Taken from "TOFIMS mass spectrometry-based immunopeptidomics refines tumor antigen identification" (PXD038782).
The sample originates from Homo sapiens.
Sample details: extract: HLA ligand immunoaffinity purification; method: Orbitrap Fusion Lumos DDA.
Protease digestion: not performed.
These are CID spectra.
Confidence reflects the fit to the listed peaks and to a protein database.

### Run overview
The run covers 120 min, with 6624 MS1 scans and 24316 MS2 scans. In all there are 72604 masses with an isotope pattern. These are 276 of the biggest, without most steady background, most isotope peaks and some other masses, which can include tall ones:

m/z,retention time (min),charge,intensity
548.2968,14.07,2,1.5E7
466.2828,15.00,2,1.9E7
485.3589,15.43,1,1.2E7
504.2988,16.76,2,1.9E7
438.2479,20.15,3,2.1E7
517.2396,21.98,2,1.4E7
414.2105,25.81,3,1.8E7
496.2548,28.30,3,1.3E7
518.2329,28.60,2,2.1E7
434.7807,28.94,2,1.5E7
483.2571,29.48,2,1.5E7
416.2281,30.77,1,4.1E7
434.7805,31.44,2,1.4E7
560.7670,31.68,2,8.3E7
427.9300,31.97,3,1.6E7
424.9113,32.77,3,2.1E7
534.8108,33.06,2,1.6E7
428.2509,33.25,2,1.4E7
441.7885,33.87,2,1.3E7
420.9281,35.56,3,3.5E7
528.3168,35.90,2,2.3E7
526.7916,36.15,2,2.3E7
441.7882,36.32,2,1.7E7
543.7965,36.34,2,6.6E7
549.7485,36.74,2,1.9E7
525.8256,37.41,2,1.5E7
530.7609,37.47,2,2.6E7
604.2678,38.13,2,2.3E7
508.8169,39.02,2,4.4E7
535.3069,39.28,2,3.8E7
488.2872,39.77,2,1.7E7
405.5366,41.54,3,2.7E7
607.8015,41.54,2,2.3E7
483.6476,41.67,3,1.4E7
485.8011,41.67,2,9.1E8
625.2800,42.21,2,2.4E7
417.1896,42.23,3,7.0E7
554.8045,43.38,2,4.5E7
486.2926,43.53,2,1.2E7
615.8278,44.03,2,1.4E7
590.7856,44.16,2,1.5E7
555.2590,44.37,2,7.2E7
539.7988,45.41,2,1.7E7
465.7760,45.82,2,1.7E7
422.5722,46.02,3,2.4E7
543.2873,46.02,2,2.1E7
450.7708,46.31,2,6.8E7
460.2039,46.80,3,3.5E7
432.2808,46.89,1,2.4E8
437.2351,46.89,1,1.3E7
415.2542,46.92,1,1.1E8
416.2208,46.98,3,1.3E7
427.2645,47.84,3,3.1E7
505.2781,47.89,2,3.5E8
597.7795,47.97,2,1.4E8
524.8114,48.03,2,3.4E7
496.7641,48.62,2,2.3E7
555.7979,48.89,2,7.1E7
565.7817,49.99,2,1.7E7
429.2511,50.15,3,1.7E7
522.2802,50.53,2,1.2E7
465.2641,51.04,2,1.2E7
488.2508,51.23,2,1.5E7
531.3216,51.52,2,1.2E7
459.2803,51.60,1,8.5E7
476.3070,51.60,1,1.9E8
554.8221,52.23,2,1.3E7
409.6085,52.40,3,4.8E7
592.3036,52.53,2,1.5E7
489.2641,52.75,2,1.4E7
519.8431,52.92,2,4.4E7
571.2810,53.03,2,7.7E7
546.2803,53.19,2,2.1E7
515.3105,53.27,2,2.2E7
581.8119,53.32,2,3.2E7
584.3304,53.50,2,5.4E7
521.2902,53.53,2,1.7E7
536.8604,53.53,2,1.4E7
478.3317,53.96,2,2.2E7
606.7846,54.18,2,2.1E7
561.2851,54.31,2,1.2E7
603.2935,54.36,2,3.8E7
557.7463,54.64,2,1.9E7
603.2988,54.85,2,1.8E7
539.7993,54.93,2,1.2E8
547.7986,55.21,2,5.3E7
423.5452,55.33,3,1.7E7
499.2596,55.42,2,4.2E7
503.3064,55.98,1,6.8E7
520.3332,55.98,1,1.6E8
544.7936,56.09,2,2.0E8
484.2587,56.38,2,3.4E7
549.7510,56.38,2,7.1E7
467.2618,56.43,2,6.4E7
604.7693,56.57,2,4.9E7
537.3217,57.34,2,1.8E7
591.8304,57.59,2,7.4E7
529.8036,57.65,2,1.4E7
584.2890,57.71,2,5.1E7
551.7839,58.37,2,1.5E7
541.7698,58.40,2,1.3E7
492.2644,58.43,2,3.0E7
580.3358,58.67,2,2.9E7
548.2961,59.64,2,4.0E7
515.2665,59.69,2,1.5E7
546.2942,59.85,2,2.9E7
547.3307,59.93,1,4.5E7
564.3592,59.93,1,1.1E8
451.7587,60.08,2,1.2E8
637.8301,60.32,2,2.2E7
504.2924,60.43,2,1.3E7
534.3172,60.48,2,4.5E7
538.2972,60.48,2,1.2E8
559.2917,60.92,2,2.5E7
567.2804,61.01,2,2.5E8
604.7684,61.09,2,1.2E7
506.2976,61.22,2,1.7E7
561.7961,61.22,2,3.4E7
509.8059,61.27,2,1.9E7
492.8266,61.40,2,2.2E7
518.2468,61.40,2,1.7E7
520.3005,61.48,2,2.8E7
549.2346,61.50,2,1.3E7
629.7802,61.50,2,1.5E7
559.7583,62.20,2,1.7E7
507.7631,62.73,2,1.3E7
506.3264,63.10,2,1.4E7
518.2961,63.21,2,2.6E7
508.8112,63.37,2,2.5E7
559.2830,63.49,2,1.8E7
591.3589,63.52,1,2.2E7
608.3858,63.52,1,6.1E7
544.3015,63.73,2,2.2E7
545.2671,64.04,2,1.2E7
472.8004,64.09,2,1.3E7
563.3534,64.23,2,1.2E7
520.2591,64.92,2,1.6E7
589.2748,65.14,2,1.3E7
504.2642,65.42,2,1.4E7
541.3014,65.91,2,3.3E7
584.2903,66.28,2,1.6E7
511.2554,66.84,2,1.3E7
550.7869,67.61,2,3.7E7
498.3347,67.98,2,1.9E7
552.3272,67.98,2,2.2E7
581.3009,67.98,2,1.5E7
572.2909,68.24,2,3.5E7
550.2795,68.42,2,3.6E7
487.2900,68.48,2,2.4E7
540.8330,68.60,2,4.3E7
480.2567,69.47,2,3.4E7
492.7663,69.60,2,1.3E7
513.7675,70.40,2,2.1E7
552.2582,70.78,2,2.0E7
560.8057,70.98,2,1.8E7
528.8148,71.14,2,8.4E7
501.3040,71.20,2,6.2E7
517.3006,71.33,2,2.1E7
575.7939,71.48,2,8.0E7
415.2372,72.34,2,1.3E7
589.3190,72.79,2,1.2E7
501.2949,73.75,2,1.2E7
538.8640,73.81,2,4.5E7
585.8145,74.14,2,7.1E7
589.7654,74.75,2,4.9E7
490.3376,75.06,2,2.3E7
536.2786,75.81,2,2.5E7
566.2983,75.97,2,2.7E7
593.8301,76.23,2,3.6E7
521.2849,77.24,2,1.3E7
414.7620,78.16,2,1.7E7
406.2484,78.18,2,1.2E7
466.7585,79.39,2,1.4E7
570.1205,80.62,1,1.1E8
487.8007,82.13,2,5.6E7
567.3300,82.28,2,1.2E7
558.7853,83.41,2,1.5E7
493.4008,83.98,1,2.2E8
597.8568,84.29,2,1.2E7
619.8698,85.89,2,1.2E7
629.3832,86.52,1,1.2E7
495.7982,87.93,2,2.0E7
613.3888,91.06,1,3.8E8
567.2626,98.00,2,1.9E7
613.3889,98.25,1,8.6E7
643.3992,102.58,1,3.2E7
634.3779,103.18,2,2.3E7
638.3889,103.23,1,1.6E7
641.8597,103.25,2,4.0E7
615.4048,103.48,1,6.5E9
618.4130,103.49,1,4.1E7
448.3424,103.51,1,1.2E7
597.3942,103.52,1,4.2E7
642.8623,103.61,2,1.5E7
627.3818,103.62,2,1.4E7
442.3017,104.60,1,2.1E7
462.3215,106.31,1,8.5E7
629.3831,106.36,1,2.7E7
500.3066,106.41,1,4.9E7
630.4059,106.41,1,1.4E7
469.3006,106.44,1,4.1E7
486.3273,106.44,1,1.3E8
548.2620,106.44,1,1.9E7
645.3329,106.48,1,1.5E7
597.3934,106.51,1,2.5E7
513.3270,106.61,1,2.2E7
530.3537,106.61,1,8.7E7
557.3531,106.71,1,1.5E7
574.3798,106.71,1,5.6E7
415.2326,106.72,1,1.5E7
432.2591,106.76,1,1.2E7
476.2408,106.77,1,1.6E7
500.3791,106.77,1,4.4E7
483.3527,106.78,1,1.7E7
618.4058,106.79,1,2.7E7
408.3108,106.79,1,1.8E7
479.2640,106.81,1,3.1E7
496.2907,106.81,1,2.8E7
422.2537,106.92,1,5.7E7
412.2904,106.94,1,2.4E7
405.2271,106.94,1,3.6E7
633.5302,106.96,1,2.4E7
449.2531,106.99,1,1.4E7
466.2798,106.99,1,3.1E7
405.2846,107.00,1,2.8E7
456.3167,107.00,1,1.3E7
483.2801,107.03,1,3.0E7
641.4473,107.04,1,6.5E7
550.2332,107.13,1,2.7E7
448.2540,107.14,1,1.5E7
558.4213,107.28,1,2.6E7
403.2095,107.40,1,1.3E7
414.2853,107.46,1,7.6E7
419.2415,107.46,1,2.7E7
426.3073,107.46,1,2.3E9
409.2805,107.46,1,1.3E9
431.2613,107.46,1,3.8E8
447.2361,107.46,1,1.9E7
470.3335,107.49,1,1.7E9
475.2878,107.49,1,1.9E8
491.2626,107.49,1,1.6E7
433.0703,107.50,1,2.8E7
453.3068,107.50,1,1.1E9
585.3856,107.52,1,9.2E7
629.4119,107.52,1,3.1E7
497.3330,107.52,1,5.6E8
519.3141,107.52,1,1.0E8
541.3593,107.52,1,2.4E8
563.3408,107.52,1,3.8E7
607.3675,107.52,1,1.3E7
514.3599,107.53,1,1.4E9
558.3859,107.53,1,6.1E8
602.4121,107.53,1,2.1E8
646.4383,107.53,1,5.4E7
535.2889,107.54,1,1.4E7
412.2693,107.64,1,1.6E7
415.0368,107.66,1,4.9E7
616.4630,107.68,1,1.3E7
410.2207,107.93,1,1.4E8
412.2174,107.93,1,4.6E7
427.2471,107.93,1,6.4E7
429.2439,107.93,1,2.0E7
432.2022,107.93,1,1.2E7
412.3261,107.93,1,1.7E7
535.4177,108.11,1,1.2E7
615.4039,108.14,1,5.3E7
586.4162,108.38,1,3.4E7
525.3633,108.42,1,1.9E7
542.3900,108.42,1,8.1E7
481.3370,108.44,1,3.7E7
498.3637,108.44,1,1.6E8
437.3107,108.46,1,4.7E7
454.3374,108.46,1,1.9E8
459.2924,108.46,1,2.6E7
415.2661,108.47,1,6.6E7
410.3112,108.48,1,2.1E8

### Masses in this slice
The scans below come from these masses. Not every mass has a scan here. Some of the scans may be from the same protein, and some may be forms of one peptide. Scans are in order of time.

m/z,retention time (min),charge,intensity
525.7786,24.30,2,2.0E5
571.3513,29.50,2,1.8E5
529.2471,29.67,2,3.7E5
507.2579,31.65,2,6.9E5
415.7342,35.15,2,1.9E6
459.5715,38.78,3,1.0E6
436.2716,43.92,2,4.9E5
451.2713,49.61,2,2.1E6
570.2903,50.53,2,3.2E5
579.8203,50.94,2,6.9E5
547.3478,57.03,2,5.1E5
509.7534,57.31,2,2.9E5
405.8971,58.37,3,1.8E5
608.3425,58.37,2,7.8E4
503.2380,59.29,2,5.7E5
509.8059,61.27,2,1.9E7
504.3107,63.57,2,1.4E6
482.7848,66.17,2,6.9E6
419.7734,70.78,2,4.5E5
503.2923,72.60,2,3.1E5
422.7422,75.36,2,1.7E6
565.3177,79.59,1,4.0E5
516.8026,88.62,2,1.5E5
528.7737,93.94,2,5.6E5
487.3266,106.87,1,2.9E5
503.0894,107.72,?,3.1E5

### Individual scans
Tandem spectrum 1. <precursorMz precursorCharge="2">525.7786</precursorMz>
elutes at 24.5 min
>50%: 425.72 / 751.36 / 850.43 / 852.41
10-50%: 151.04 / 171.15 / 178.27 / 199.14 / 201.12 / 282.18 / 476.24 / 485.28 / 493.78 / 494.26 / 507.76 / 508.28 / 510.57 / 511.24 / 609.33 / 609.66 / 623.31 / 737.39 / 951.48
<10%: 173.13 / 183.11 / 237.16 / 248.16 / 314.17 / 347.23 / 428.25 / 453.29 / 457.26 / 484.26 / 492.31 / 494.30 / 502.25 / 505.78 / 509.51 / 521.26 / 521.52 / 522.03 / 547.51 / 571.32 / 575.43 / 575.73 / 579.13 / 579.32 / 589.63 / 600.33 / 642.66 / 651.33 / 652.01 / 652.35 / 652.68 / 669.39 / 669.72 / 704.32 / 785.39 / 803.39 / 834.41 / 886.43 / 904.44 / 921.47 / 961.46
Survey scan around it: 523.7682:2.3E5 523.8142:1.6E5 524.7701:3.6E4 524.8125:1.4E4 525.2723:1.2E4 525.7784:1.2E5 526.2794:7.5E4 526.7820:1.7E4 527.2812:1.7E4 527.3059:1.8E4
Candidate sequences:
1) VTVQEM[+15.9949]VTK (prob. 99%)
Ion assignments: 173.13 a2+, 183.11 b2-H2O+, 201.12 b2+, 248.16 y2+, 282.18 b3-H2O+, 347.23 y3+, 425.72 y7++, 428.25 b4+, 476.24 y8++, 493.78 p-CH4SO++, 623.31 y5+, 704.32 b6+, 751.36 y6+, 785.39 b7-H2O+, 803.39 b7+, 850.43 y7+, 886.43 b8-H2O+, 904.44 b8+, 951.48 y8+
Likely co-fragmented peptide: VVDQTTLM[+15.9949]K, charge 2, m/z 525.78; its peaks: 199.14 b2+, 314.17 b3+, 508.28 y4+, 609.33 y5+, 737.39 y6+, 852.41 y7+

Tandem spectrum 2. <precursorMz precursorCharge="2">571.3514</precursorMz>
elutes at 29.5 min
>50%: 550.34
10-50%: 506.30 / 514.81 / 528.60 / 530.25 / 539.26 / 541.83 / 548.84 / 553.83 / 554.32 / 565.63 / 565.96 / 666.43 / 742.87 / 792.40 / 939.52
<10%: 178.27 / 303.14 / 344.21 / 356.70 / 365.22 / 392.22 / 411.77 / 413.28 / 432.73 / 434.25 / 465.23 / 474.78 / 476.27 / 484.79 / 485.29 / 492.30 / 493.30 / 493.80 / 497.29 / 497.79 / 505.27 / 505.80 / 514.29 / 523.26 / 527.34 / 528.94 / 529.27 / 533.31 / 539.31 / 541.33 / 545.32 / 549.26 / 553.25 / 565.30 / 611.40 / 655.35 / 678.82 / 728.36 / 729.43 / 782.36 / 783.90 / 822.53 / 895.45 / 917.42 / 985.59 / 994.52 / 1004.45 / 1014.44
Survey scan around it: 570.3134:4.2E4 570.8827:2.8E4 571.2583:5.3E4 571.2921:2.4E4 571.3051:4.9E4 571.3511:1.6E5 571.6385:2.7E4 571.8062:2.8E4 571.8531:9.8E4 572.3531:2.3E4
Candidate sequences:
1) RYRPRAPII (prob. 90%)
Ion assignments: 303.14 b2-NH3+, 356.70 b5-NH3++, 365.22 b5++, 392.22 b6-NH3++, 411.77 y7++, 413.28 y4+, 476.27 b3+, 493.30 y8++, 497.29 b8-NH3++, 505.80 b8++, 666.43 y6+, 729.43 b5+, 822.53 y7+, 985.59 y8+

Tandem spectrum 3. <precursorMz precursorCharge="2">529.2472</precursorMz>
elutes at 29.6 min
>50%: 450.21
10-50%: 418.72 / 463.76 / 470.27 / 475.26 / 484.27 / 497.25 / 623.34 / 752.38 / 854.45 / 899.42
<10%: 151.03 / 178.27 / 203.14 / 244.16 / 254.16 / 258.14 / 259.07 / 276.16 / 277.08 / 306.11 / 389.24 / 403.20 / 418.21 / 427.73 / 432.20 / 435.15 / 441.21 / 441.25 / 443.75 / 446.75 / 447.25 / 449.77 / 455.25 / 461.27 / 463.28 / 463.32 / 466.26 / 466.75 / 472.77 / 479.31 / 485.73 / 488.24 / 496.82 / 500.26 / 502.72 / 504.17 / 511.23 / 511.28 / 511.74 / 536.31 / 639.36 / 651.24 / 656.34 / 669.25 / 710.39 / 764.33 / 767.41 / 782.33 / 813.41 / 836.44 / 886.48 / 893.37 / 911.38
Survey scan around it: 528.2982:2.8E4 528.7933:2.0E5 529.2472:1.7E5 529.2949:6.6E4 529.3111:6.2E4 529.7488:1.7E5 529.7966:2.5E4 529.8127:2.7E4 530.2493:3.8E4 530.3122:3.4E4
Candidate sequences:
1) SAM[+15.9949]ESFIEK (prob. 99%)
Ion assignments: 258.14 y2-H2O+, 259.07 internal-M[+15.9949]E-H2O, 276.16 y2+, 277.08 internal-M[+15.9949]E, 306.11 b3+, 389.24 y3+, 418.21 y7-CH4SO++, 435.15 b4+, 441.21 y7-H2O++, 450.21 y7++, 485.73 y8++, 497.25 p-CH4SO++, 504.17 b5-H2O+, 536.31 y4+, 623.34 y5+, 651.24 b6-H2O+, 669.25 b6+, 752.38 y6+, 764.33 b7-H2O+, 782.33 b7+, 893.37 b8-H2O+, 899.42 y7+, 911.38 b8+

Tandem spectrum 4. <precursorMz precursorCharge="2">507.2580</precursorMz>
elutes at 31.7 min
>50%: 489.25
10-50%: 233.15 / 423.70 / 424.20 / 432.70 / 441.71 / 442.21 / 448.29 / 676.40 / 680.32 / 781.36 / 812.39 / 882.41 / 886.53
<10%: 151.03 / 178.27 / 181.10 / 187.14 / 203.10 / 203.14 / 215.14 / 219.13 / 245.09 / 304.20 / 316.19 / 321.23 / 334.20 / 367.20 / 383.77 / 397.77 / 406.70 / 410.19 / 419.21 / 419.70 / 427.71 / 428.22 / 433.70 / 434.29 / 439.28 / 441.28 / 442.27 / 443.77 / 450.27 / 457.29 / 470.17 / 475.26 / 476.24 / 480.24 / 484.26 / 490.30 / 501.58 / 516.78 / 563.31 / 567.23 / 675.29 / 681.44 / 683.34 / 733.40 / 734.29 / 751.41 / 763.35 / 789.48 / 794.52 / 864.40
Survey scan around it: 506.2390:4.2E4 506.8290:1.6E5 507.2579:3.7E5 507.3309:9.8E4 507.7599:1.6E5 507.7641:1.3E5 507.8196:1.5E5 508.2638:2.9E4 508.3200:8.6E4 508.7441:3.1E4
Candidate sequences:
1) M[+15.9949]PHGQLTTI (prob. 99%)
Ion assignments: 181.10 b2-CH4SO+, 215.14 y2-H2O+, 233.15 y2+, 245.09 b2+, 316.19 y3-H2O+, 334.20 y3+, 432.70 b8-H2O++, 441.71 b8++, 475.26 p-CH4SO++, 567.23 b5+, 680.32 b6+, 751.41 y7-H2O+, 763.35 b7-H2O+, 781.36 b7+, 864.40 b8-H2O+, 882.41 b8+

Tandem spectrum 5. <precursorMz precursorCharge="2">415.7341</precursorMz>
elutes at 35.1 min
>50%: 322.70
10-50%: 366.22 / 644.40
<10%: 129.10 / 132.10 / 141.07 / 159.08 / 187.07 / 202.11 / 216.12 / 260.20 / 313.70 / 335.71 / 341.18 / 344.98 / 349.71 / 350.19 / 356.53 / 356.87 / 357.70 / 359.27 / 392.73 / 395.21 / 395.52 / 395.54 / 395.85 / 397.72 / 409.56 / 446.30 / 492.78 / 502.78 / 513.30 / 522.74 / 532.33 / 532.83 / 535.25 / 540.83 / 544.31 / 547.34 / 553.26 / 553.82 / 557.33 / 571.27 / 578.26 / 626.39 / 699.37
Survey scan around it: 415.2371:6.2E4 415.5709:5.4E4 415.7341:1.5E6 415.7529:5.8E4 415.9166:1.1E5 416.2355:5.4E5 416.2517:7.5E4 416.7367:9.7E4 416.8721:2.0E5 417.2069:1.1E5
Candidate sequences:
1) DAPTSVKI (prob. 99%)
Ion assignments: 132.10 y1+, 159.08 a2+, 187.07 b2+, 260.20 y2+, 313.70 y6-H2O++, 322.70 y6++, 341.18 b7-H2O++, 349.71 y7-NH3++, 350.19 b7++, 359.27 y3+, 446.30 y4+, 513.30 internal-PTSVK, 547.34 y5+, 553.26 b6-H2O+, 571.27 b6+, 626.39 y6-H2O+, 644.40 y6+, 699.37 b7+

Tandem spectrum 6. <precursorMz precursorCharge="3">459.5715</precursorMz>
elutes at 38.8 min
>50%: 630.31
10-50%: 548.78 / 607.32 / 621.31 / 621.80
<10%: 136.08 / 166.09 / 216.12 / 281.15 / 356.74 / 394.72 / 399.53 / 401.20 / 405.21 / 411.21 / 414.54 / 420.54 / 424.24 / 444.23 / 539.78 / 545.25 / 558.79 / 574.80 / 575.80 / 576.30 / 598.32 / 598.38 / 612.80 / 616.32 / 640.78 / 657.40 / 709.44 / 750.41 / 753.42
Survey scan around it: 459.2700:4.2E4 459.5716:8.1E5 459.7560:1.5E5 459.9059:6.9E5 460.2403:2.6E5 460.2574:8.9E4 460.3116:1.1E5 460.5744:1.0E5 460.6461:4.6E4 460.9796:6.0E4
Candidate sequences:
1) YPFHKQPPTYV (prob. 99%)
Ion assignments: 136.08 immonium Y, 281.15 y2+, 401.20 b6++, 539.78 b9-H2O++, 545.25 b4+, 548.78 b9++, 558.79 y9++, 576.30 y5+, 598.32 y10-H2O++, 607.32 y10++, 621.31 b10-H2O++, 621.80 b10-NH3++, 630.31 b10++

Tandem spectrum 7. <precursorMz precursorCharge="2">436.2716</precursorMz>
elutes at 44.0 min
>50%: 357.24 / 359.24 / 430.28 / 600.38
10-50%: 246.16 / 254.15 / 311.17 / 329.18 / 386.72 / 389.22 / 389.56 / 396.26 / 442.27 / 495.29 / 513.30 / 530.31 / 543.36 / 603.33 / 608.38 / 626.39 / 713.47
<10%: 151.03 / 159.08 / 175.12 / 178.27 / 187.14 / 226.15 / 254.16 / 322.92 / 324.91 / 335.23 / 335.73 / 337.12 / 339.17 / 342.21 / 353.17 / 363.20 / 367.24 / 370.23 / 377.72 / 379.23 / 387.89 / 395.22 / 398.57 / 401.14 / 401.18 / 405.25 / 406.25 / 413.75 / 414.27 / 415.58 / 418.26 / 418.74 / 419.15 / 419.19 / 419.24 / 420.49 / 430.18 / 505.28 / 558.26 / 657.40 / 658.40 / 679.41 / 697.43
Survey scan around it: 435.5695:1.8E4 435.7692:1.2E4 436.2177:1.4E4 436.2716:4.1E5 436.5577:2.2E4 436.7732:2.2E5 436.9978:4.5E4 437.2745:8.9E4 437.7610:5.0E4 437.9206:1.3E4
Candidate sequences:
1) GTIGLALAR (prob. 99%)
Ion assignments: 159.08 b2+, 175.12 y1+, 246.16 y2+, 254.15 b3-H2O+, 311.17 b4-H2O+, 329.18 b4+, 342.21 y3-NH3+, 357.24 y7++, 359.24 y3+, 414.27 a5+, 430.28 y4+, 442.27 b5+, 495.29 b6-H2O+, 513.30 b6+, 543.36 y5+, 600.38 y6+, 608.38 b7-H2O+, 626.39 b7+, 679.41 b8-H2O+, 697.43 b8+, 713.47 y7+

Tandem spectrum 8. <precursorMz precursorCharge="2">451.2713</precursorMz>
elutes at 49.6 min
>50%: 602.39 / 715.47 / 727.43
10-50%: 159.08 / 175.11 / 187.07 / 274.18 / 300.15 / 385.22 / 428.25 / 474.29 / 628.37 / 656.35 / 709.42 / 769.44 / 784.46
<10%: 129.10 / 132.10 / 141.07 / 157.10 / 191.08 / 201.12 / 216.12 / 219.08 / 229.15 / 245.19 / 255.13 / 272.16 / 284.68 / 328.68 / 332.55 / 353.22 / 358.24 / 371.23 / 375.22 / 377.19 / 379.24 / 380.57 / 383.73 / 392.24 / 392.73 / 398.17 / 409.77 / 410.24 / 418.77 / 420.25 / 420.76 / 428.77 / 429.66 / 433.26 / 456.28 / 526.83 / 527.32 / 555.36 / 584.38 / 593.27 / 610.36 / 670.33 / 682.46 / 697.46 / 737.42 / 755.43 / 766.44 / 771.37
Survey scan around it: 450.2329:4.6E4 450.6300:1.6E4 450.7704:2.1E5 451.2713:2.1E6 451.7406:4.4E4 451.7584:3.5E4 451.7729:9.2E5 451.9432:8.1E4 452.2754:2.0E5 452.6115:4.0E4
Candidate sequences:
1) DALKVTVGV (prob. 99%)
Ion assignments: 157.10 y2-H2O+, 159.08 a2+, 175.11 y2+, 187.07 b2+, 201.12 internal-VT, 272.16 a3+, 274.18 y3+, 300.15 b3+, 358.24 y7++, 375.22 y4+, 383.73 b8-H2O++, 392.73 b8++, 410.24 b4-H2O+, 428.25 b4+, 456.28 y5-H2O+, 474.29 y5+, 527.32 b5+, 584.38 y6-H2O+, 602.39 y6+, 610.36 b6-H2O+, 628.37 b6+, 697.46 y7-H2O+, 709.42 b7-H2O+, 715.47 y7+, 727.43 b7+, 766.44 b8-H2O+, 784.46 b8+

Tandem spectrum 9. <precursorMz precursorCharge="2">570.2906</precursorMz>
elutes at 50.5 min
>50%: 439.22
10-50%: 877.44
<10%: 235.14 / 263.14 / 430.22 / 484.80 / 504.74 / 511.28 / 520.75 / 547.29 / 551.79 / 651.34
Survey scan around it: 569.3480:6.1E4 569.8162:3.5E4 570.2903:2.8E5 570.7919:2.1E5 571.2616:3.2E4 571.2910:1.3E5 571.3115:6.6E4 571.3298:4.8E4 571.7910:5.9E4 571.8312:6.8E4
Candidate sequences:
1) VYPESFREL (prob. 99%)
Ion assignments: 235.14 a2+, 263.14 b2+, 430.22 y7-H2O++, 439.22 y7++, 504.74 b8++, 520.75 y8++, 547.29 y4-NH3+, 651.34 y5+, 877.44 y7+

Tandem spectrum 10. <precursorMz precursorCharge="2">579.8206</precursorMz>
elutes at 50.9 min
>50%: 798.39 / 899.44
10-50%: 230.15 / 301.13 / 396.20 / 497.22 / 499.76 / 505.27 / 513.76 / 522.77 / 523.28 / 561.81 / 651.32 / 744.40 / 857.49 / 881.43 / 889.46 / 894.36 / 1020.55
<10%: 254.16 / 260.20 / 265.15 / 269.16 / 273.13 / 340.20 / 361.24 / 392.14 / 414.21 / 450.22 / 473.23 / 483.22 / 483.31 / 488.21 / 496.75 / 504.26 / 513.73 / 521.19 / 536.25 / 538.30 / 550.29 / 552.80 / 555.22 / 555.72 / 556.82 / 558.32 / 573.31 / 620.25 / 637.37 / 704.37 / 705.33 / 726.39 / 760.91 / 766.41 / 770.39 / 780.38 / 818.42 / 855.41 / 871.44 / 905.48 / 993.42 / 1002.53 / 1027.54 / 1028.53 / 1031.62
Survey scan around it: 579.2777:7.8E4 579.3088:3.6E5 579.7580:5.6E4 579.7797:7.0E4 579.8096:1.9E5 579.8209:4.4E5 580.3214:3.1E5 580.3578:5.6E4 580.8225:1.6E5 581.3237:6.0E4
Candidate sequences:
1) RPYSFFTKL (prob. 99%)
Ion assignments: 254.16 b2+, 260.20 y2+, 361.24 y3+, 450.22 b7++, 504.26 b4+, 505.27 b8-H2O++, 637.37 y5-H2O+, 651.32 b5+, 780.38 b6-H2O+, 798.39 b6+, 871.44 a7+, 881.43 b7-H2O+, 899.44 b7+, 905.48 y7+, 1002.53 y8+, 1027.54 b8+
Likely co-fragmented peptide: HYLYQIAHL, charge 2, m/z 579.31; its peaks: 269.16 y2+, 301.13 b2+, 340.20 y3+, 414.21 b3+, 705.33 b5+, 744.40 y6+, 818.42 b6+, 857.49 y7+, 889.46 b7+, 1020.55 y8+

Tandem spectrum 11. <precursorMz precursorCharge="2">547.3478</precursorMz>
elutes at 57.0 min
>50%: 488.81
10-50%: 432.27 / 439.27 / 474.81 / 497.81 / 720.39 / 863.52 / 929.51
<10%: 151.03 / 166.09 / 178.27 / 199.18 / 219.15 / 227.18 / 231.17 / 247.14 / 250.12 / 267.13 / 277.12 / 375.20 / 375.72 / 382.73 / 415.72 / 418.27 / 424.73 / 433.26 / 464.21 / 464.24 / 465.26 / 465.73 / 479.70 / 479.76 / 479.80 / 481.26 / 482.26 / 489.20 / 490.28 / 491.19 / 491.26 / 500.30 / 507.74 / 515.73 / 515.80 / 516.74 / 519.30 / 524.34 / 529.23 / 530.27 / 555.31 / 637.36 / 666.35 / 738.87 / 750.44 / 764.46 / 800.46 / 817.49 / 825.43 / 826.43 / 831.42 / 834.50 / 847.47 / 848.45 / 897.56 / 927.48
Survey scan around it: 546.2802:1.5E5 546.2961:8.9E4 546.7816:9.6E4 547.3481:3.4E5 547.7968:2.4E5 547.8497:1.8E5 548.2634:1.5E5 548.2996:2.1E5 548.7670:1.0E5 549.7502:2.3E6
Candidate sequences:
1) VPFRHLLLV (prob. 99%)
Ion assignments: 199.18 internal-LL-CO, 227.18 internal-LL, 231.17 y2+, 375.72 b6++, 432.27 b7++, 479.80 b8-H2O++, 488.81 b8++, 497.81 y8++, 500.30 b4+, 637.36 b5+, 750.44 b6+, 764.46 internal-PFRHLL, 863.52 b7+, 897.56 y7+
Likely co-fragmented peptide: VFQPKSLEF, charge 2, m/z 547.80; its peaks: 166.09 y1+, 247.14 b2+, 375.20 b3+, 720.39 y6+, 800.46 b7+, 848.45 y7+, 929.51 b8+

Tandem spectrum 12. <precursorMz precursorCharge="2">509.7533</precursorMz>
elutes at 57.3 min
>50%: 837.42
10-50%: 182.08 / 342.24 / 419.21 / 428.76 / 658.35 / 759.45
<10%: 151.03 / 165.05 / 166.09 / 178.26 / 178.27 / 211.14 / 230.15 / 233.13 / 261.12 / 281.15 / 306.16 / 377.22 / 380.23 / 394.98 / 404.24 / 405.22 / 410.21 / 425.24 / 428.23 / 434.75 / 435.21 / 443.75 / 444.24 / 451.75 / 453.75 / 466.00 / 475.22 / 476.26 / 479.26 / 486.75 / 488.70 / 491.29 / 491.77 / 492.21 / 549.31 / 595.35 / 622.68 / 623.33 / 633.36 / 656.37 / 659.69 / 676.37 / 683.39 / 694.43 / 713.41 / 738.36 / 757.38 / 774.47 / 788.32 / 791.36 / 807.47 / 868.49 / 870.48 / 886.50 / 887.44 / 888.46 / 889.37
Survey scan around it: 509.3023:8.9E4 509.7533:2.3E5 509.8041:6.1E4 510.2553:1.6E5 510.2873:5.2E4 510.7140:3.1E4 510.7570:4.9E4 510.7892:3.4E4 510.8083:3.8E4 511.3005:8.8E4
Candidate sequences:
1) ARFTFDVY (prob. 98%)
Ion assignments: 182.08 y1+, 281.15 y2+, 410.21 b7-H2O++, 419.21 b7++, 476.26 b4+, 623.33 b5+, 738.36 b6+, 791.36 y6+, 837.42 b7+

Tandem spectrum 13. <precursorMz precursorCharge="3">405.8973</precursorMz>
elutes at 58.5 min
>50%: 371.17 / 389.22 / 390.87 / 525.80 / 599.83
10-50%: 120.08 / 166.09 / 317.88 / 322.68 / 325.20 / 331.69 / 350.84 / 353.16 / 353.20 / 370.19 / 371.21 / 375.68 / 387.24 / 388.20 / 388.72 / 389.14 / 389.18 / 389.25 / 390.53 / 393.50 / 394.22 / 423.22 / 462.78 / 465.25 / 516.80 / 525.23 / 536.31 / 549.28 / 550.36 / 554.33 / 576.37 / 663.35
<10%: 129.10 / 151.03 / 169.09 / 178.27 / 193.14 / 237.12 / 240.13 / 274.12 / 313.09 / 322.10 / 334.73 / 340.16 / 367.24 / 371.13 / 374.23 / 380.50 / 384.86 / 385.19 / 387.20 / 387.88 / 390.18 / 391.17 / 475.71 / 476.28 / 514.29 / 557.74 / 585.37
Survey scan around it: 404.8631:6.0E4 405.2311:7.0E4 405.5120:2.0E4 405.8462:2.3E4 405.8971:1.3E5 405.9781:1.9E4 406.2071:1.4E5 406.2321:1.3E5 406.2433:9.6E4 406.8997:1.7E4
Candidate sequences:
1) QYFKLLEKF (prob. 99%)
Ion assignments: 120.08 immonium F, 166.09 y1+, 274.12 b2-H2O+, 325.20 y5++, 331.69 b5-H2O++, 388.72 b6-NH3++, 389.25 y6++, 423.22 y3+, 462.78 y7++, 516.80 b8-H2O++, 525.80 b8++, 536.31 y4+, 549.28 b4-H2O+, 663.35 b5-NH3+

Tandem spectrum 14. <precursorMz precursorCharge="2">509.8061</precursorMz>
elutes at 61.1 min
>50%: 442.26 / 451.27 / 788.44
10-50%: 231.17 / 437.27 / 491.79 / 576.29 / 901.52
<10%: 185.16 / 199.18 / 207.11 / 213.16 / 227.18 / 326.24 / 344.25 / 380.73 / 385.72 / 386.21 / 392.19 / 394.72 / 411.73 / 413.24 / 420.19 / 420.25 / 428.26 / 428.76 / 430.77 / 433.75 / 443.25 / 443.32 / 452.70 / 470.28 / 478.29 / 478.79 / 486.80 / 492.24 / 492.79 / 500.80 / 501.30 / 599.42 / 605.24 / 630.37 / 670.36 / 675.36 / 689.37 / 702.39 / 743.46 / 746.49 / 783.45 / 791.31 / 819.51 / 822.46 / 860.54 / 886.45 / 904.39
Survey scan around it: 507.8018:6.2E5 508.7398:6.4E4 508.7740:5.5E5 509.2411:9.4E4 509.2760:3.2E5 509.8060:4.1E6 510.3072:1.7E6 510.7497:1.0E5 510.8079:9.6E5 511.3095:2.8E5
Candidate sequences:
1) GTNFRVLLV (prob. 99%)
Ion assignments: 199.18 internal-LL-CO, 213.16 y2-H2O+, 227.18 internal-LL, 231.17 y2+, 326.24 y3-H2O+, 344.25 y3+, 385.72 b7-H2O++, 386.21 b7-NH3++, 392.19 a4+, 394.72 b7++, 420.19 b4+, 430.77 y7++, 442.26 b8-H2O++, 443.32 y4+, 451.27 b8++, 500.80 p-H2O++, 576.29 b5+, 599.42 y5+, 675.36 b6+, 746.49 y6+, 788.44 b7+, 860.54 y7+, 901.52 b8+

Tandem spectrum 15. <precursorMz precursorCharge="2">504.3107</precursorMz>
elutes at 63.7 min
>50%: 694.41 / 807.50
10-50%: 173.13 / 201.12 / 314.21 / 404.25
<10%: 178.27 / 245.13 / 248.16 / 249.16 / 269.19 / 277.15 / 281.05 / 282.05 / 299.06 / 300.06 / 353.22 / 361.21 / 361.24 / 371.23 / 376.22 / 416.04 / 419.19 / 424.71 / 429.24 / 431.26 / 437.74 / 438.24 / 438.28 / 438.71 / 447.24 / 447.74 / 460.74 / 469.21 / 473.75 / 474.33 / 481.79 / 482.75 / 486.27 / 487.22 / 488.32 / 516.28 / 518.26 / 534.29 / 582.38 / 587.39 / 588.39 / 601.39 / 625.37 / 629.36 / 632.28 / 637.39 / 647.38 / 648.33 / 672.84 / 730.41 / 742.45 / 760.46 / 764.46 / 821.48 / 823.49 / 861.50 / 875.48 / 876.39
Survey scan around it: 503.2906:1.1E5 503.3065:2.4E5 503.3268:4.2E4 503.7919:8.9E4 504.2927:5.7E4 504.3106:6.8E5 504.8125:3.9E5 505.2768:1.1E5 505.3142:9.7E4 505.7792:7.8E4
Candidate sequences:
1) SLIGYLITK (prob. 99%)
Ion assignments: 173.13 a2+, 201.12 b2+, 248.16 y2+, 249.16 internal-YL-CO, 277.15 internal-YL, 314.21 b3+, 353.22 b4-H2O+, 361.24 y3+, 371.23 b4+, 404.25 y7++, 474.33 y4+, 516.28 b5-H2O+, 534.29 b5+, 629.36 b6-H2O+, 637.39 y5+, 647.38 b6+, 694.41 y6+, 742.45 b7-H2O+, 760.46 b7+, 807.50 y7+, 861.50 b8+

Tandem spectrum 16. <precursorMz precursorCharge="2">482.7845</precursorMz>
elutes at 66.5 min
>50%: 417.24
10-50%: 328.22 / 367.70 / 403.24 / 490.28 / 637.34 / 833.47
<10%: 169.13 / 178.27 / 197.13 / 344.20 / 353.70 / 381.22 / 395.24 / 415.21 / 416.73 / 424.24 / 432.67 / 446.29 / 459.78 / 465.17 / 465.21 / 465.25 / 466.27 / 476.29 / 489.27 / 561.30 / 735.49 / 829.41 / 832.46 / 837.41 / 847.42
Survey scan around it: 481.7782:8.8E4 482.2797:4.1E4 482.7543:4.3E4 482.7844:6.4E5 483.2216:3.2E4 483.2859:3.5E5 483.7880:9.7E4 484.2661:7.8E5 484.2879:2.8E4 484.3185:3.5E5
Candidate sequences:
1) YRGIFPVL (prob. 95%)
Ion assignments: 169.13 internal-PV-CO, 197.13 internal-PV, 328.22 y3+, 344.20 internal-FPV, 367.70 b6++, 417.24 b7++, 490.28 b4+, 637.34 b5+, 833.47 b7+

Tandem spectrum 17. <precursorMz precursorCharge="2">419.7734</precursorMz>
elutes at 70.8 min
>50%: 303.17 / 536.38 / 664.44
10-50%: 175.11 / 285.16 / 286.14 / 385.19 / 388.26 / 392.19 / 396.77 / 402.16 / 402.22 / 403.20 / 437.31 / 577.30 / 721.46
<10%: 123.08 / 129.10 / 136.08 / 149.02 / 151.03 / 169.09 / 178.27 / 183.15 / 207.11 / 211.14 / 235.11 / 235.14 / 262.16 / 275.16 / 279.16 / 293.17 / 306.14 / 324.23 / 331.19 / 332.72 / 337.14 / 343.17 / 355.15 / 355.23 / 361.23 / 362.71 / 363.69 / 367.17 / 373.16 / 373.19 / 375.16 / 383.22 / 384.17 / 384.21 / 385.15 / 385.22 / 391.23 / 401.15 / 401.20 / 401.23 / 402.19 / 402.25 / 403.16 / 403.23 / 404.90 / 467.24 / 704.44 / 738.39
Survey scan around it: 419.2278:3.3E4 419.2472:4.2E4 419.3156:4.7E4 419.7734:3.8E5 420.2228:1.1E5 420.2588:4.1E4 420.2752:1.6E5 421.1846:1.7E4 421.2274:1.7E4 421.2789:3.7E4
Candidate sequences:
1) IPLLVQGV (prob. 98%)
Ion assignments: 175.11 y2+, 183.15 a2+, 211.14 b2+, 285.16 y3-H2O+, 286.14 y3-NH3+, 303.17 y3+, 324.23 b3+, 437.31 b4+, 536.38 b5+, 664.44 b6+, 704.44 b7-NH3+, 721.46 b7+

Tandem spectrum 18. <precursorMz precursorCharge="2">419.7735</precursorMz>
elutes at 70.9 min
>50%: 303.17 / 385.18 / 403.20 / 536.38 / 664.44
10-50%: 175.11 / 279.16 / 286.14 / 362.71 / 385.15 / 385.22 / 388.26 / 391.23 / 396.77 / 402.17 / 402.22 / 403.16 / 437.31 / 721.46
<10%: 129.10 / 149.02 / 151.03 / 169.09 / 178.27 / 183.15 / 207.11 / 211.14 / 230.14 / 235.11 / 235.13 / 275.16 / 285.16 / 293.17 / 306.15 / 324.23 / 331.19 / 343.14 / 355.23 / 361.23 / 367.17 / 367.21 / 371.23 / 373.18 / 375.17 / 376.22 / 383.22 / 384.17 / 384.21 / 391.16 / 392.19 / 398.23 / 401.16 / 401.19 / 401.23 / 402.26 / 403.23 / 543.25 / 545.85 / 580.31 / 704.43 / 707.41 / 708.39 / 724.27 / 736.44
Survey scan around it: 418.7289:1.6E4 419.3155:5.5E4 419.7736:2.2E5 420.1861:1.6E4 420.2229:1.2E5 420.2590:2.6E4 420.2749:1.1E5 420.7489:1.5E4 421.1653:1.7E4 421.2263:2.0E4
The same precursor as scan 17 and at about the same time. The peaks in common include scan 17's b2+, b3+, b4+, b5+, b6+, b7+, y2+ and y3+.
Candidate sequences:
1) IPLLVQGV (prob. 98%)
Ion assignments: 175.11 y2+, 183.15 a2+, 211.14 b2+, 285.16 y3-H2O+, 286.14 y3-NH3+, 303.17 y3+, 324.23 b3+, 437.31 b4+, 536.38 b5+, 664.44 b6+, 704.43 b7-NH3+, 721.46 b7+

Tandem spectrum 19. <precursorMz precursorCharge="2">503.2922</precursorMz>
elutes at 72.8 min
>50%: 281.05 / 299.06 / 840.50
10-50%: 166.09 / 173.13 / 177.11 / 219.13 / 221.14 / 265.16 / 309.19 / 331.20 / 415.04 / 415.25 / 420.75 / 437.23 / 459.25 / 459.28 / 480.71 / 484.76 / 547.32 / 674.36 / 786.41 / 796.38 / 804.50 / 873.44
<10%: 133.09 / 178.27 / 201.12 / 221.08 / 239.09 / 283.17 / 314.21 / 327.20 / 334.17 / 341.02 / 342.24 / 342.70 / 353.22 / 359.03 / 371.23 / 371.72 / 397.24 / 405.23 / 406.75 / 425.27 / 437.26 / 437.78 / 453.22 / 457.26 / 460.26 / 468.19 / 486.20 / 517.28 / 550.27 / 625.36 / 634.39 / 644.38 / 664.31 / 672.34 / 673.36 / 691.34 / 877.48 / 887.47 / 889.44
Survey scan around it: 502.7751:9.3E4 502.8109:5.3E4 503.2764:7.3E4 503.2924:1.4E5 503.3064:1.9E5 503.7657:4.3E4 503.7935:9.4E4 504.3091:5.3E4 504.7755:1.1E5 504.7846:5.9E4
Candidate sequences:
1) LPAPPAPPVF (prob. 90%)
Ion assignments: 166.09 y1+, 547.32 b6+, 644.38 b7+, 840.50 b9+

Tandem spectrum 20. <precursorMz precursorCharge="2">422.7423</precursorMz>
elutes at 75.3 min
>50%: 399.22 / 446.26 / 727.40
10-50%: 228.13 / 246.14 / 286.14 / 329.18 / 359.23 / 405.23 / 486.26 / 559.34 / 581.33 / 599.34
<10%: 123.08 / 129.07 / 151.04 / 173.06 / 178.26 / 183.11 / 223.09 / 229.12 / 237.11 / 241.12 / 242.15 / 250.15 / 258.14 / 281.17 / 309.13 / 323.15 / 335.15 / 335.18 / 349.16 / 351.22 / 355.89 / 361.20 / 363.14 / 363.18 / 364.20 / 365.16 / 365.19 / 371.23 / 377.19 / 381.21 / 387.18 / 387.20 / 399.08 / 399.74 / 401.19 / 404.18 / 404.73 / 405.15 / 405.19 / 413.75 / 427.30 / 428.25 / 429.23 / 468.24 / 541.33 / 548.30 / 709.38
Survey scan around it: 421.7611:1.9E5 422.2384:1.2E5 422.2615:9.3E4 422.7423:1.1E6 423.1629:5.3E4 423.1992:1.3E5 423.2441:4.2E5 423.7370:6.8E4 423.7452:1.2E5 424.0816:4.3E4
Candidate sequences:
1) DGLISLQV (prob. 95%)
Ion assignments: 173.06 b2+, 228.13 y2-H2O+, 229.12 y2-NH3+, 242.15 internal-LQ, 246.14 y2+, 258.14 a3+, 286.14 b3+, 329.18 internal-SLQ, 359.23 y3+, 371.23 a4+, 381.21 b4-H2O+, 399.22 b4+, 428.25 y4-H2O+, 429.23 y4-NH3+, 446.26 y4+, 468.24 b5-H2O+, 486.26 b5+, 541.33 y5-H2O+, 559.34 y5+, 581.33 b6-H2O+, 599.34 b6+, 709.38 b7-H2O+, 727.40 b7+

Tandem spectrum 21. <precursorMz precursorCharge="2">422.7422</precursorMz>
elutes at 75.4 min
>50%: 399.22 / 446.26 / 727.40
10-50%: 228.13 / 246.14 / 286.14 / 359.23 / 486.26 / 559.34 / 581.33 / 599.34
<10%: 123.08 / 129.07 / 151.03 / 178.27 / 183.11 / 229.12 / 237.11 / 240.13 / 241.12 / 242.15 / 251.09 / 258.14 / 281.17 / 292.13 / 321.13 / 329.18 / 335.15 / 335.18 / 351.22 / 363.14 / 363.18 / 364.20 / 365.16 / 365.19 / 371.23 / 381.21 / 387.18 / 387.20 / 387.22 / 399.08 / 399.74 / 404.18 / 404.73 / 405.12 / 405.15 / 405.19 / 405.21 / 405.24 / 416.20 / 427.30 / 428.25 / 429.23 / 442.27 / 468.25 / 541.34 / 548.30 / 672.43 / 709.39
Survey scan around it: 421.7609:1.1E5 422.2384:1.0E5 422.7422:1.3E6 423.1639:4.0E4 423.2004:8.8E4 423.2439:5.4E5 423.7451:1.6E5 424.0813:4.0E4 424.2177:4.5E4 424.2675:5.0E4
The same precursor as scan 20 and at about the same time. Recurring here: scan 20's b4+, b5+, b6+, b7+, y2+, y3+, y4+ and y5+.
Candidate sequences:
1) DGLISLQV (prob. 95%)
Ion assignments: 228.13 y2-H2O+, 229.12 y2-NH3+, 242.15 internal-LQ, 246.14 y2+, 258.14 a3+, 286.14 b3+, 329.18 internal-SLQ, 359.23 y3+, 371.23 a4+, 381.21 b4-H2O+, 399.22 b4+, 428.25 y4-H2O+, 429.23 y4-NH3+, 442.27 internal-ISLQ, 446.26 y4+, 468.25 b5-H2O+, 486.26 b5+, 541.34 y5-H2O+, 559.34 y5+, 581.33 b6-H2O+, 599.34 b6+, 672.43 y6+, 709.39 b7-H2O+, 727.40 b7+

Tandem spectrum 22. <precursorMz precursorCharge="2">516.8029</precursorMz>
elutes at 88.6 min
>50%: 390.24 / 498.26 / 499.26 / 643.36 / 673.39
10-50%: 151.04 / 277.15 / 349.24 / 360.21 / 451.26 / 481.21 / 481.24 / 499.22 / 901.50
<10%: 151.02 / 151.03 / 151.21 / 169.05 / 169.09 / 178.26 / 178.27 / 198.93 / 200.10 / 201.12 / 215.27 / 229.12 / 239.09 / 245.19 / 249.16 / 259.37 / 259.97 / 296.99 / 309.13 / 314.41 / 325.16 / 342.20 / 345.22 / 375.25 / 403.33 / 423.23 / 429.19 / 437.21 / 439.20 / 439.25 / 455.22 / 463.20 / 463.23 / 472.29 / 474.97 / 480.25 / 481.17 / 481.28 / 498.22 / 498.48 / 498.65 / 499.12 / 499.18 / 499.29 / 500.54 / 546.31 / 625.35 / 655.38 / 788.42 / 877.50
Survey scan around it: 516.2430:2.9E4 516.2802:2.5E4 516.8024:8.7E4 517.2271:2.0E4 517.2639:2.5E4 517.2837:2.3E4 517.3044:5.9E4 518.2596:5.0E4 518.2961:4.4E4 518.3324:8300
Candidate sequences:
1) LYIPSVDLL (prob. 99%)
Ion assignments: 201.12 internal-DL-CO, 229.12 internal-DL, 245.19 y2+, 249.16 a2+, 277.15 b2+, 342.20 y3-H2O+, 360.21 y3+, 390.24 b3+, 546.31 y5+, 625.35 y6-H2O+, 643.36 y6+, 655.38 b6-H2O+, 673.39 b6+, 788.42 b7+, 901.50 b8+

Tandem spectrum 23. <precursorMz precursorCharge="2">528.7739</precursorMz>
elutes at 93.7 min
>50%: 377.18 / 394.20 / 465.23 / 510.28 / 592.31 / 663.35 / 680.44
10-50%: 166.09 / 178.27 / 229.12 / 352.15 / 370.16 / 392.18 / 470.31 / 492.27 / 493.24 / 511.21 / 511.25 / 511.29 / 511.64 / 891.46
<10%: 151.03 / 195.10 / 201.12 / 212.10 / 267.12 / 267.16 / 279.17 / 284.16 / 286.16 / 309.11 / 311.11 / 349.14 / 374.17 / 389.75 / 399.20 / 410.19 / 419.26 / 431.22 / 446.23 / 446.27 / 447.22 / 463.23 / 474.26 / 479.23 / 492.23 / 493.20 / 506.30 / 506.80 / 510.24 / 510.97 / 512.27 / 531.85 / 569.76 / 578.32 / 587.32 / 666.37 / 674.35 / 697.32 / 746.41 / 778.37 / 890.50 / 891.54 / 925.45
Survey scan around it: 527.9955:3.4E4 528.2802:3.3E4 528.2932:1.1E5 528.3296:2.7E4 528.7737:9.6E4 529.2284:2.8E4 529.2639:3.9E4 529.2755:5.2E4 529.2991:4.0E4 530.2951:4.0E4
Candidate sequences:
1) FYPAIADLF (prob. 99%)
Ion assignments: 166.09 y1+, 279.17 y2+, 394.20 y3+, 447.22 y4-H2O+, 465.23 y4+, 479.23 b4+, 578.32 y5+, 592.31 b5+, 663.35 b6+, 746.41 y7+, 778.37 b7+, 891.46 b8+

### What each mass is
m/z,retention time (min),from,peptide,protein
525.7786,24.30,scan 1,VTVQEM[+15.9949]VTK,TLN1
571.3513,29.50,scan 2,RYRPRAPII,PKM
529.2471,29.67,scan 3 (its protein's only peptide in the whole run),SAM[+15.9949]ESFIEK,SNX19 (rests on one peptide)
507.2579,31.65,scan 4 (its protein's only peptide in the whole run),M[+15.9949]PHGQLTTI,TOX (rests on one peptide)
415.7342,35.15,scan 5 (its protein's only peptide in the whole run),DAPTSVKI,EBAG9 (rests on one peptide)
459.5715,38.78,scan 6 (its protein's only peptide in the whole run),YPFHKQPPTYV,LMF2 (rests on one peptide)
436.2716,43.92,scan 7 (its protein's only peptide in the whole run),GTIGLALAR,TRMT2A (rests on one peptide)
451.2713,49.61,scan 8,DALKVTVGV,HK2
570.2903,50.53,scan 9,VYPESFREL,ST3GAL1
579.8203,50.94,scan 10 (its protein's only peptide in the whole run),RPYSFFTKL,MRPS5 (rests on one peptide)
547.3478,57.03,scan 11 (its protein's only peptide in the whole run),VPFRHLLLV,CD4 (rests on one peptide)
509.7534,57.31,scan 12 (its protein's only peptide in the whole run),ARFTFDVY,CIDEB (rests on one peptide)
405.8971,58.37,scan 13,QYFKLLEKF,LRRK2
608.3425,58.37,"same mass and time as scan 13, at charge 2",QYFKLLEKF,LRRK2
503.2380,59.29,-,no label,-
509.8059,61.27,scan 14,GTNFRVLLV,HK2 (or a close relative)
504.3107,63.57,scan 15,SLIGYLITK,LRRK2
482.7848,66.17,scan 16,YRGIFPVL,PKM
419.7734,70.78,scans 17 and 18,IPLLVQGV,TLN1
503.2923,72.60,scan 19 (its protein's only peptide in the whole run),LPAPPAPPVF,SETDB1 (rests on one peptide)
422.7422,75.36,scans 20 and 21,DGLISLQV,PKM
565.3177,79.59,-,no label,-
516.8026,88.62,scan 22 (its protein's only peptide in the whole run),LYIPSVDLL,NBR1 (rests on one peptide)
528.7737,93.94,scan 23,FYPAIADLF,P3H4
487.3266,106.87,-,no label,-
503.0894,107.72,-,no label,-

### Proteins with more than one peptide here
- Scans 1, 17 and 18: 2 peptides of Talin-1 (TLN1, Q9Y490). These scans cover residues 963-970 and 1866-1874 of its 2541 residues.
- Scans 2, 16, 20 and 21: 3 peptides of Pyruvate kinase PKM (PKM, P14618). These scans cover residues 178-185, 443-451 and 466-473 of its 531 residues.
- Scans 8 and 14: 2 peptides of Hexokinase-2 (HK2, P52789). These scans cover residues 535-543 and 852-860 of its 917 residues. 1 of the peptides could also come from a close relative.
- Scans 13 and 15: 2 peptides of Leucine-rich repeat serine/threonine-protein kinase 2 (LRRK2, Q5S007). These scans cover residues 608-616 and 1648-1656 of its 2527 residues.